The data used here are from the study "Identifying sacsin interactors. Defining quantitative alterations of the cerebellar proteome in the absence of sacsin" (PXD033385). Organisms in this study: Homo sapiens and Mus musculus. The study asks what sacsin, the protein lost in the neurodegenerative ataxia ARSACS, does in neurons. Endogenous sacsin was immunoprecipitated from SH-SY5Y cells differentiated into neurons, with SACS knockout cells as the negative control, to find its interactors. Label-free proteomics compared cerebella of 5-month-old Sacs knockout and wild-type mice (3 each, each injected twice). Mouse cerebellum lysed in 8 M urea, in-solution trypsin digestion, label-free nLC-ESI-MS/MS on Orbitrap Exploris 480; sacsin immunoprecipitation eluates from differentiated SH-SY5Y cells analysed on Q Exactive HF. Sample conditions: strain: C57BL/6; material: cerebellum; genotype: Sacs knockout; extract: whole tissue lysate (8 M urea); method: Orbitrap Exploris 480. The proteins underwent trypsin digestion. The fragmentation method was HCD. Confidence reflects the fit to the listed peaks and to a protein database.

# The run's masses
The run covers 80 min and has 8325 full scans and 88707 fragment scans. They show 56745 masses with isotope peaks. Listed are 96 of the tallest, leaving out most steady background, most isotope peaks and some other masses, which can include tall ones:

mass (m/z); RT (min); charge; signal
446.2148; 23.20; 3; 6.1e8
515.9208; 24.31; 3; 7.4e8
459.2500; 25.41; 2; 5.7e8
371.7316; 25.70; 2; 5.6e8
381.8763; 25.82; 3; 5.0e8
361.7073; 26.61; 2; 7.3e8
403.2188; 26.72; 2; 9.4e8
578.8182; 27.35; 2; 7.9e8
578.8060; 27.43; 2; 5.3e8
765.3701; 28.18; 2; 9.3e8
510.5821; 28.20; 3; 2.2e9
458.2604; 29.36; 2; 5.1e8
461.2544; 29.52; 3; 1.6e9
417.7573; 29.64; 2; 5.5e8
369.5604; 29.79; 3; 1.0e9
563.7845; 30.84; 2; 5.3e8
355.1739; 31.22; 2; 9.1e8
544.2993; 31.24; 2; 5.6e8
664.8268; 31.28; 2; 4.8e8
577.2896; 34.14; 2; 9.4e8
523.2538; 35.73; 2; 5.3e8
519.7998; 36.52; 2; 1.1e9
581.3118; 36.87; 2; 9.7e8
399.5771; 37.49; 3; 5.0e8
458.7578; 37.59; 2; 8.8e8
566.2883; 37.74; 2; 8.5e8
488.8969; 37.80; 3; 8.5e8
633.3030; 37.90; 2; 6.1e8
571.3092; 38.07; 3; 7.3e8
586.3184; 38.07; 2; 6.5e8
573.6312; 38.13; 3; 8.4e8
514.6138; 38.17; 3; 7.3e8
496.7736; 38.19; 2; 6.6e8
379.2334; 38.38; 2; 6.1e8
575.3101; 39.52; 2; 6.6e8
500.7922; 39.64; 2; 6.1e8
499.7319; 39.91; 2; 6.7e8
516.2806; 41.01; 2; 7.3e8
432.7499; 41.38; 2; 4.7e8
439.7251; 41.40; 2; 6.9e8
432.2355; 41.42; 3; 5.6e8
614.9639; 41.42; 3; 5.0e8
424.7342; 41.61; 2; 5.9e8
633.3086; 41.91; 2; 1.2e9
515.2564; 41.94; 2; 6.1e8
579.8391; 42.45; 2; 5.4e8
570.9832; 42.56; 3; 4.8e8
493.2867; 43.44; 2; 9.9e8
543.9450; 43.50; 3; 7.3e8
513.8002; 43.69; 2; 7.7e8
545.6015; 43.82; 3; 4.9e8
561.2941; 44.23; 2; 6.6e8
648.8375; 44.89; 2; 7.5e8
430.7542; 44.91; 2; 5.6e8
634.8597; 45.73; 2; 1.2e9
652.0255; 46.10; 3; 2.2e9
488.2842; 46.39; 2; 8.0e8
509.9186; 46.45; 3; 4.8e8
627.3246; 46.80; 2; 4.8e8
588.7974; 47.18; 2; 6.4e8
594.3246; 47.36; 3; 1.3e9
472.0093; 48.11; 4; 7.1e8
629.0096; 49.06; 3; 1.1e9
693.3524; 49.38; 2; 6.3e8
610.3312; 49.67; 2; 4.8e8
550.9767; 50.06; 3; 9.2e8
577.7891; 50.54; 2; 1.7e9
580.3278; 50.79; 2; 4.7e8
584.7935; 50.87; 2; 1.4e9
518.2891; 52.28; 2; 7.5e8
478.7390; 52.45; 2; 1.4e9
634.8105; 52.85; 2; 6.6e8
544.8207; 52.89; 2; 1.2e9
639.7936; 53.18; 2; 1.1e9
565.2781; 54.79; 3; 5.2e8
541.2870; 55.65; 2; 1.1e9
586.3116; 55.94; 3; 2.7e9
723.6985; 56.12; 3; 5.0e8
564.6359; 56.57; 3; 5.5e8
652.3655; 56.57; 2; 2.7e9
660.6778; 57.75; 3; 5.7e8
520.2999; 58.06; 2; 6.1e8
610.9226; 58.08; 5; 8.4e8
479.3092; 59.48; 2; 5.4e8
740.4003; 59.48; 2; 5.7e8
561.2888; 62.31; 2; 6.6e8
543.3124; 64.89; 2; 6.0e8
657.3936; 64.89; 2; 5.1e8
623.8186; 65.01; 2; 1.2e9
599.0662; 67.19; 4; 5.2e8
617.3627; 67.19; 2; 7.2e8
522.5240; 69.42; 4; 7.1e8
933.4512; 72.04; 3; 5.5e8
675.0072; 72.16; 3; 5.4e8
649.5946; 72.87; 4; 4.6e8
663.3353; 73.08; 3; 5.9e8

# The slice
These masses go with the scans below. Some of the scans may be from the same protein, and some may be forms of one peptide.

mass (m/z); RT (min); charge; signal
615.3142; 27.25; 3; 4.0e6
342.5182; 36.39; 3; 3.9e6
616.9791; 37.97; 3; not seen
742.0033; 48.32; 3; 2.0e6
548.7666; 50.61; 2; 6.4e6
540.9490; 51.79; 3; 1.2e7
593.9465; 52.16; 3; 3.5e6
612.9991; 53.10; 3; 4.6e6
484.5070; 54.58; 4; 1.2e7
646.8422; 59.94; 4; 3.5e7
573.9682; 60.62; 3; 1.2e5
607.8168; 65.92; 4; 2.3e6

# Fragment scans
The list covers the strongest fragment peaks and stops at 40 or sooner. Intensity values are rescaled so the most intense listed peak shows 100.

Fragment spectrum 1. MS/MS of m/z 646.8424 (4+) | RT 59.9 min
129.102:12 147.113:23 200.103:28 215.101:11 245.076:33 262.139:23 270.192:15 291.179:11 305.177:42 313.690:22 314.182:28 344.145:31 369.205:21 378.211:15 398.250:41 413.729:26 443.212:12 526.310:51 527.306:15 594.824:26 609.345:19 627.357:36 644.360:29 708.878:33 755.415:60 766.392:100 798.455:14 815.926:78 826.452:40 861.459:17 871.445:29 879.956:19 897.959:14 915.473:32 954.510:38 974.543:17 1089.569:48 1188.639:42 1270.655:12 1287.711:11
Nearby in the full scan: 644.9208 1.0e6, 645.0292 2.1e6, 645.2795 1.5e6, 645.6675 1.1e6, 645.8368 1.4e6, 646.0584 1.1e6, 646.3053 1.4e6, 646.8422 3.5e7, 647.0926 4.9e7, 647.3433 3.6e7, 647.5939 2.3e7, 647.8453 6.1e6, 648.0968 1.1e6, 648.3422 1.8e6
Identified fragments: 147.113 [y1 +K], 262.139 [y2 +D], 861.459 [y7], 974.543 [y8 +I], 1089.569 [y9 +D], 1188.639 [y10 +V], 594.824 [y10²⁺], 1287.711 [y11 +V], 644.360 [y11²⁺], 708.878 [y12²⁺ +E], 766.392 [y13²⁺ +D], 815.926 [y14²⁺ +V], 879.956 [y15²⁺ +Q], 915.473 [y16²⁺ +A], 270.192 [b2 +RL], 398.250 [b3 +Q], 526.310 [b4 +Q], 627.357 [b5 +T], 314.182 [b5²⁺], 755.415 [b6 +Q], 378.211 [b6²⁺], 826.452 [b7 +A], 413.729 [b7²⁺], 954.510 [b8 +Q], 129.102 [y1-H2O], 871.445 [y15-NH3²⁺], 609.345 [b5-H2O], 305.177 [b5-H2O²⁺], 369.205 [b6-H2O²⁺], 798.455 [a7], 200.103 [internal QA], 215.101 [internal VD], 245.076 [internal DE], 344.145 [internal VDE], 443.212 [internal VDEV]
Rank 1: RLQQTQAQVDEVVDIMRVNVDK
How sure: 0.99

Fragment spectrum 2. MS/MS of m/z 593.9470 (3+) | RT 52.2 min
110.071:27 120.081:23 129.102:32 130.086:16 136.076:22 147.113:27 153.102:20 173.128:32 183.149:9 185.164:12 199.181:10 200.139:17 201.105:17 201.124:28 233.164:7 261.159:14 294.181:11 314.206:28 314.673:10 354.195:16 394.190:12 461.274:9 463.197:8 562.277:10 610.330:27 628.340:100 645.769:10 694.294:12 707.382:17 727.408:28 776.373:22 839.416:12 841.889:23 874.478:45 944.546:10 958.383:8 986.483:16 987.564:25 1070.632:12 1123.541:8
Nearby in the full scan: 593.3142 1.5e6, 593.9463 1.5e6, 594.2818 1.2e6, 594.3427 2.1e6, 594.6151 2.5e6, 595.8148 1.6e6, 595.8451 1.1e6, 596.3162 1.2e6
Identified fragments: 147.113 [y1 +K], 294.181 [y2 +F], 839.416 [y7], 986.483 [y8 +F], 1123.541 [y9 +H], 562.277 [y9²⁺], 776.373 [y13²⁺], 841.889 [y14²⁺ +M], 694.294 [b12²⁺], 129.102 [y1-H2O], 130.086 [y1-NH3], 201.105 [a2], 110.071 [immonium H], 120.081 [immonium F]
Rank 1: PMDEALHFGHHDVFK
How sure: 0.99

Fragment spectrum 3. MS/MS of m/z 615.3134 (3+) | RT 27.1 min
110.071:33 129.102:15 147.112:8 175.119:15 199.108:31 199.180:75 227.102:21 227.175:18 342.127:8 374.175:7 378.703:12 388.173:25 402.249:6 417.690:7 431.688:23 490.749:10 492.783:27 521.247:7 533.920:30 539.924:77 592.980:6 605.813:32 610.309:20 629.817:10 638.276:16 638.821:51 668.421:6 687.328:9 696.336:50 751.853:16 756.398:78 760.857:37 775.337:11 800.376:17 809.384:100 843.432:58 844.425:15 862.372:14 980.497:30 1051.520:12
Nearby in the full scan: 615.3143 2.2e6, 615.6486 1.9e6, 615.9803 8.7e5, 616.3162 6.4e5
Identified fragments: 175.119 [y1 +R], 402.249 [y3 +VQ], 756.398 [y6 +PEQ], 378.703 [y6²⁺], 843.432 [y7 +S], 980.497 [y8 +H], 490.749 [y8²⁺], 1051.520 [y9 +A], 610.309 [y11²⁺ +PA], 638.821 [y12²⁺ +G], 696.336 [y13²⁺ +D], 760.857 [y14²⁺ +E], 809.384 [y15²⁺ +P], 539.924 [y15³⁺], 227.175 [b2 +LI], 629.817 [y12-H2O²⁺], 687.328 [y13-H2O²⁺], 751.853 [y14-H2O²⁺], 800.376 [y15-H2O²⁺], 199.180 [a2], 199.108 [internal PE-CO], 227.102 [internal PE], 342.127 [internal PED], 110.071 [immonium H]
Rank 1: LIPEDGPAAHSPEQVQR
How sure: 0.99

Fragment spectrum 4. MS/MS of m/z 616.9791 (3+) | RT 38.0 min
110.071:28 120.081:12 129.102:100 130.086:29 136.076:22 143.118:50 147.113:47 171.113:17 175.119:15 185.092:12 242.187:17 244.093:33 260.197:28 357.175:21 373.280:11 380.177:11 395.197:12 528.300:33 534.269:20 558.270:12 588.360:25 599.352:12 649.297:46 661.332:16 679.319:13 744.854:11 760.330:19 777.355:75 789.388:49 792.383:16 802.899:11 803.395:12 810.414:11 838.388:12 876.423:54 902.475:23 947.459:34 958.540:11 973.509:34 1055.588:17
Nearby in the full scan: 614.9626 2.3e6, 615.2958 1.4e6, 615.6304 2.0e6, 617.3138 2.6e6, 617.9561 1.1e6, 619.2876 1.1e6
Identified fragments: 175.119 [y1 +R], 534.269 [y4 +EMV], 649.297 [y5 +D], 777.355 [y6 +Q], 876.423 [y7 +V], 947.459 [y8 +A], 661.332 [b5], 789.388 [b6 +Q], 395.197 [b6²⁺], 902.475 [b7 +L], 973.509 [b8 +A], 760.330 [y6-NH3], 380.177 [y6-H2O²⁺], 143.118 [internal AV-CO], 171.113 [internal AV], 244.093 [internal QD], 120.081 [immonium F]
Rank 1: KFQQEQLAVQDEMVR
How sure: 0.99

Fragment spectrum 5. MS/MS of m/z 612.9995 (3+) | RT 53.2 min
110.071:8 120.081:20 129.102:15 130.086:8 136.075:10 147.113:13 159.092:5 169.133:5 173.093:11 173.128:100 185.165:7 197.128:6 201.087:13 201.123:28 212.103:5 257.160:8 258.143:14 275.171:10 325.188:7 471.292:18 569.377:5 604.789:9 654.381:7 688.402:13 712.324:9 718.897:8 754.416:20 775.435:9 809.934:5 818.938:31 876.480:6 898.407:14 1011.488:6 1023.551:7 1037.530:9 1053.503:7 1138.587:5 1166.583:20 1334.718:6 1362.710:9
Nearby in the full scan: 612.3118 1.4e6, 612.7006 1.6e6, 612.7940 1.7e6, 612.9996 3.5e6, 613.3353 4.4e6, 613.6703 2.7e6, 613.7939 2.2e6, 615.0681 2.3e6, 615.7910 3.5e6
Identified fragments: 147.113 [y1 +K], 275.171 [y2 +Q], 471.292 [y4 +PV], 654.381 [y11²⁺], 718.897 [y12²⁺ +E], 754.416 [y13²⁺ +A], 818.938 [y14²⁺ +E], 201.123 [b2 +SL], 129.102 [y1-H2O], 130.086 [y1-NH3], 257.160 [y2-H2O], 258.143 [y2-NH3], 809.934 [y14-H2O²⁺], 173.128 [a2], 169.133 [internal PV-CO], 173.093 [internal EA-CO], 197.128 [internal PV], 201.087 [internal EA], 325.188 [internal PVQ], 120.081 [immonium F], 136.075 [immonium Y]
Rank 1: SLEAEGFRVTYLPVQK
How sure: 0.90

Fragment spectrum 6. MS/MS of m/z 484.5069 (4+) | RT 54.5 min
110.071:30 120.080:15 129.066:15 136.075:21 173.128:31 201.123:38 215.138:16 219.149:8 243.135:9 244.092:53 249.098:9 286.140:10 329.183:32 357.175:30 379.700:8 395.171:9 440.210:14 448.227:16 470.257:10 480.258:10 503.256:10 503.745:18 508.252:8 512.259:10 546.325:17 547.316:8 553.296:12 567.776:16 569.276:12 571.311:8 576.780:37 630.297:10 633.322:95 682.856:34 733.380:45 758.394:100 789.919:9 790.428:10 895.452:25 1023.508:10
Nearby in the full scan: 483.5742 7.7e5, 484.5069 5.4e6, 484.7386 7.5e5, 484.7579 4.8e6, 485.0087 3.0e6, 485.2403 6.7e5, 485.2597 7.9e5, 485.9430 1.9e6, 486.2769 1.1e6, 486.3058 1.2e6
Identified fragments: 758.394 [y6], 379.700 [y6²⁺], 895.452 [y7 +H], 448.227 [y7²⁺], 1023.508 [y8 +Q], 512.259 [y8²⁺], 576.780 [y9²⁺ +E], 633.322 [y10²⁺ +L], 682.856 [y11²⁺ +V], 733.380 [y12²⁺ +T], 789.919 [y13²⁺ +I], 129.066 [b2 +AG], 244.092 [b3 +D], 357.175 [b4 +I], 470.257 [b5 +I], 571.311 [b6 +T], 503.256 [y8-H2O²⁺], 503.745 [y8-NH3²⁺], 567.776 [y9-H2O²⁺], 553.296 [b6-H2O], 329.183 [a4], 173.128 [internal TV-CO], 201.123 [internal TV], 215.138 [internal IT], 243.135 [internal LE], 286.140 [internal GDI], 508.252 [internal LEQH], 110.071 [immonium H], 790.428 [y13²⁺ isotope]
Rank 1: AGDIITVLEQHPDGRWK
How sure: 0.99

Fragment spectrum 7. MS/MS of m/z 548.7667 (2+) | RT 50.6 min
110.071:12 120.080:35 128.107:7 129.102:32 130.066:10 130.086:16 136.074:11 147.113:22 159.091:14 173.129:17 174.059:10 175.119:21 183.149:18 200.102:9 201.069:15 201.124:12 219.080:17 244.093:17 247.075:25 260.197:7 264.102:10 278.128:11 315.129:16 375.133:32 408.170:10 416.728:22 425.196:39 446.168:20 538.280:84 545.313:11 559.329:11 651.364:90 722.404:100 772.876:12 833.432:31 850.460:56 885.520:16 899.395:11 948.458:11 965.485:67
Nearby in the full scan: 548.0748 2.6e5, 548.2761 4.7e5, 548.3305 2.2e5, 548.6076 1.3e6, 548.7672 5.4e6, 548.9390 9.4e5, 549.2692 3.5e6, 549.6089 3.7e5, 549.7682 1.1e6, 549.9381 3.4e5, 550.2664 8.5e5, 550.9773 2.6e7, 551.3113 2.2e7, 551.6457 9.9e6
Identified fragments: 175.119 [y1 +R], 278.128 [y2 +C], 425.196 [y3 +F], 538.280 [y4 +I], 651.364 [y5 +I], 722.404 [y6 +A], 850.460 [y7 +Q], 965.485 [y8 +D], 247.075 [b2 +MD], 375.133 [b3 +Q], 446.168 [b4 +A], 408.170 [y3-NH3], 833.432 [y7-NH3], 948.458 [y8-NH3], 219.080 [a2], 200.102 [internal QA], 244.093 [internal DQ], 315.129 [internal DQA], 120.080 [immonium F]
Rank 1: MDQAIIFCR
How sure: 0.99

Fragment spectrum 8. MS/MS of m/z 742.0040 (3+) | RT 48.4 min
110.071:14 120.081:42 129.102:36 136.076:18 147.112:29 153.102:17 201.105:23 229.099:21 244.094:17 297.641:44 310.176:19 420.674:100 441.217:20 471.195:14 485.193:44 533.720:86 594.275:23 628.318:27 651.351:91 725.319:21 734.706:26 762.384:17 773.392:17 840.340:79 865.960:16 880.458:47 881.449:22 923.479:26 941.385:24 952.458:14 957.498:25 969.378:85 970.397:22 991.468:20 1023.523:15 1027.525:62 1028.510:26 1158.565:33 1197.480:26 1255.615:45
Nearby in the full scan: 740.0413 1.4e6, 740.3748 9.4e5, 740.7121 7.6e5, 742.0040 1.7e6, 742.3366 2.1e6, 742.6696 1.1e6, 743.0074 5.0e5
Identified fragments: 147.112 [y1 +K], 310.176 [y2 +Y], 441.217 [y3 +M], 651.351 [y5 +PL], 880.458 [y7 +TQ], 1027.525 [y8 +F], 1158.565 [y9 +M], 1255.615 [y10 +P], 628.318 [y10²⁺], 594.275 [b5], 297.641 [b5²⁺], 725.319 [b6 +M], 840.340 [b7 +D], 420.674 [b7²⁺], 969.378 [b8 +E], 485.193 [b8²⁺], 533.720 [b9²⁺ +P], 1197.480 [b10 +M], 129.102 [y1-H2O], 762.384 [y6-NH3], 941.385 [a8], 201.105 [internal PM-CO], 229.099 [internal PM], 244.094 [internal NE], 110.071 [immonium H], 120.081 [immonium F], 136.076 [immonium Y]
Rank 1: RGHNEMDEPMFTQPLMYK
How sure: 0.99

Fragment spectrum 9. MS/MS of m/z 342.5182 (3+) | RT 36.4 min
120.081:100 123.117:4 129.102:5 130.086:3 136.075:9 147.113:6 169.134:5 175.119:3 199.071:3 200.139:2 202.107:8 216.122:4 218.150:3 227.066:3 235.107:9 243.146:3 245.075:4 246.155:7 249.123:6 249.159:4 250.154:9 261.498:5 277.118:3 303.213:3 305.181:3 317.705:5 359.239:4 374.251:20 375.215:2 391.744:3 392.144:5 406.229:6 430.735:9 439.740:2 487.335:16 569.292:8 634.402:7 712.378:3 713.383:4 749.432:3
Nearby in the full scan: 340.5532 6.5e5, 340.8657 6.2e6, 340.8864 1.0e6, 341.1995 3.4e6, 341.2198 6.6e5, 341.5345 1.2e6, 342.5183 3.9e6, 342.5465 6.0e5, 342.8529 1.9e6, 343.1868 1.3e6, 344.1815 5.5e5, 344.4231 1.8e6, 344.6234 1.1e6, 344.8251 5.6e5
Identified fragments: 147.113 [y1 +K], 303.213 [y2 +R], 374.251 [y3 +A], 487.335 [y4 +L], 634.402 [y5 +F], 317.705 [y5²⁺], 749.432 [y6 +D], 375.215 [y6²⁺], 439.740 [y7²⁺ +E], 277.118 [b2 +FE], 392.144 [b3 +D], 129.102 [y1-H2O], 130.086 [y1-NH3], 430.735 [y7-H2O²⁺], 249.123 [a2], 227.066 [internal ED-H2O], 245.075 [internal ED], 120.081 [immonium F]
Rank 1: FEDFLARK
How sure: 0.99

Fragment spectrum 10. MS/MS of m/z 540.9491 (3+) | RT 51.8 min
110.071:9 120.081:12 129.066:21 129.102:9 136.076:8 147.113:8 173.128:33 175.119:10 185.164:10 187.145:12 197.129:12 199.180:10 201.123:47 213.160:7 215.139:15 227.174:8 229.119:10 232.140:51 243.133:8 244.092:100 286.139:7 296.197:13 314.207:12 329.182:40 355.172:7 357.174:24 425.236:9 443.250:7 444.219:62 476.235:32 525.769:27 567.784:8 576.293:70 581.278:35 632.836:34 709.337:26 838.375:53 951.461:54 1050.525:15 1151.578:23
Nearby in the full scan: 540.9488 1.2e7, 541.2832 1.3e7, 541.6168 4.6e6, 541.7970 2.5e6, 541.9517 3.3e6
Compared with scan 6, the neutral mass is about 314.17 Da lighter. The peaks in common include scan 6's b2, b3 and b4. Shifted by that mass, divided by the ion's charge: scan 6's y6 to 444.219 (y4 here), y7 to 581.278 (y5 here), y8 to 709.337 (y6 here), y8²⁺ to 355.172 (y6²⁺ here), y10²⁺ to 476.235 (y8²⁺ here).
Identified fragments: 175.119 [y1 +R], 232.140 [y2 +G], 444.219 [y4 +PD], 581.278 [y5 +H], 709.337 [y6 +Q], 355.172 [y6²⁺], 838.375 [y7 +E], 951.461 [y8 +L], 476.235 [y8²⁺], 1050.525 [y9 +V], 525.769 [y9²⁺], 1151.578 [y10 +T], 576.293 [y10²⁺], 632.836 [y11²⁺ +I], 129.066 [b2 +AG], 244.092 [b3 +D], 357.174 [b4 +I], 567.784 [y10-NH3²⁺], 329.182 [a4], 173.128 [internal TV-CO], 185.164 [internal VL-CO], 187.145 [internal IT-CO], 197.129 [internal IT-H2O], 199.180 [internal II-CO], 201.123 [internal TV], 213.160 [internal VL], 215.139 [internal IT], 227.174 [internal II], 229.119 [internal DI], 243.133 [internal LE], 286.139 [internal GDI], 296.197 [internal ITV-H2O], 314.207 [internal ITV], 443.250 [internal DIIT], 110.071 [immonium H]
Rank 1: AGDIITVLEQHPDGR
How sure: 0.99

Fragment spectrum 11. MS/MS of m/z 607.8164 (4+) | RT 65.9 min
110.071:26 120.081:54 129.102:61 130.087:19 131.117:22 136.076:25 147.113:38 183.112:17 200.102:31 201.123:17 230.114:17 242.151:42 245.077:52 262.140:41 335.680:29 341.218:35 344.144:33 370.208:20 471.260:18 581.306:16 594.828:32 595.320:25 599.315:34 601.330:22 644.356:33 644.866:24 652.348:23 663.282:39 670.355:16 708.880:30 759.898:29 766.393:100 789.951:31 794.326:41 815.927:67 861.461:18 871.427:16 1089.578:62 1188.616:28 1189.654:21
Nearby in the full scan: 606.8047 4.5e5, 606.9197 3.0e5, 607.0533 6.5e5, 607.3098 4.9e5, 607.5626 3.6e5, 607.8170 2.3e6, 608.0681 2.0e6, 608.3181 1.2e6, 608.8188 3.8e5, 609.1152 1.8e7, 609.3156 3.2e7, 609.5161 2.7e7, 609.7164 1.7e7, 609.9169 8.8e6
Against scan 1, this peptide measures about 156.10 Da lighter. Shared peaks include scan 1's y2, y7, y9, y10²⁺, y11²⁺, y12²⁺, y13²⁺ and y14²⁺. Moved by the same mass: that scan's b3 to 242.151 (b2 here), b4 to 370.208 (b3 here), b5 to 471.260 (b4 here), b6 to 599.315 (b5 here), b7 to 670.355 (b6 here).
Identified fragments: 147.113 [y1 +K], 262.140 [y2 +D], 861.461 [y7], 1089.578 [y9 +DI], 594.828 [y10²⁺ +V], 644.356 [y11²⁺ +V], 708.880 [y12²⁺ +E], 766.393 [y13²⁺ +D], 815.927 [y14²⁺ +V], 242.151 [b2 +LQ], 370.208 [b3 +Q], 471.260 [b4 +T], 599.315 [b5 +Q], 670.355 [b6 +A], 129.102 [y1-H2O], 130.087 [y1-NH3], 581.306 [b5-H2O], 652.348 [b6-H2O], 200.102 [internal QA], 230.114 [internal QT], 245.077 [internal DE], 344.144 [internal VDE]
Rank 1: LQQTQAQVDEVVDIMRVNVDK
How sure: 0.99

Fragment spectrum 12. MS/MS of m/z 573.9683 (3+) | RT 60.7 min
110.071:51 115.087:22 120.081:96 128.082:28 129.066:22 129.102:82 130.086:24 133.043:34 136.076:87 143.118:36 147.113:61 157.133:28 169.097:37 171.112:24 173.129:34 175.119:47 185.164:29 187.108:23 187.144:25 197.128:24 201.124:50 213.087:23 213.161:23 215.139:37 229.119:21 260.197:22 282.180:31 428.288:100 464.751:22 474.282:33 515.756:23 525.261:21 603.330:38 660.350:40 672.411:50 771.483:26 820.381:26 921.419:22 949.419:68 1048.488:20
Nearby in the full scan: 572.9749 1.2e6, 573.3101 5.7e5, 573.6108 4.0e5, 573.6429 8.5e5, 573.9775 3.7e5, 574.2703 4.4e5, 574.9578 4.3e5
Identified fragments: 147.113 [y1 +K], 260.197 [y2 +L], 428.288 [y4 +PA], 672.411 [y6 +MI], 771.483 [y7 +V], 474.282 [b4], 603.330 [b5 +E], 660.350 [b6 +G], 820.381 [b7 +C(+57.02)], 949.419 [b8 +E], 1048.488 [b9 +V], 129.102 [y1-H2O], 130.086 [y1-NH3], 143.118 [internal GL-CO], 169.097 [internal PA], 171.112 [internal GL], 201.124 [internal EV-CO], 229.119 [internal EV], 282.180 [internal IPA], 120.081 [immonium F], 133.043 [immonium C(cam)]
Rank 1: RFGLEGC(+57.02)EVMIPALK
How sure: 0.99

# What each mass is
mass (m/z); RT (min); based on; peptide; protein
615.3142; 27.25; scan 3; LIPEDGPAAHSPEQVQR; Ogdhl
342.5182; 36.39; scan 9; FEDFLARK; Ogdhl
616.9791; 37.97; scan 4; KFQQEQLAVQDEMVR; Chchd6
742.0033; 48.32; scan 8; RGHNEMDEPMFTQPLMYK; Ogdhl
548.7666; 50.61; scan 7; MDQAIIFCR; Ddx1
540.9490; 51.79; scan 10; AGDIITVLEQHPDGR; Caskin1
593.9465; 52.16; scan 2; PMDEALHFGHHDVFK; Gls
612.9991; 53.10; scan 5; SLEAEGFRVTYLPVQK; Nfs1
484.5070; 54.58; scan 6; AGDIITVLEQHPDGRWK; Caskin1
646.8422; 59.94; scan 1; RLQQTQAQVDEVVDIMRVNVDK; Vamp2
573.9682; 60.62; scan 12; RFGLEGC(+57.02)EVMIPALK; Ogdhl
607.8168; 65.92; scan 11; LQQTQAQVDEVVDIMRVNVDK; Vamp2

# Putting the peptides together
- Scans 1 and 11: 2 peptides of Vesicle-associated membrane protein 2 (Vamp2, P63044). These scans cover residues 31-52 of its 116 residues.
- Scans 3, 8, 9 and 12: 4 peptides of 2-oxoglutarate dehydrogenase-like, mitochondrial (Ogdhl, E9Q7L0). These scans cover residues 270-277, 283-297, 517-534 and 889-905 of its 1029 residues.
- Scans 6 and 10: 2 peptides of Caskin-1 (Caskin1, Q6P9K8). These scans cover residues 305-321 of its 1431 residues.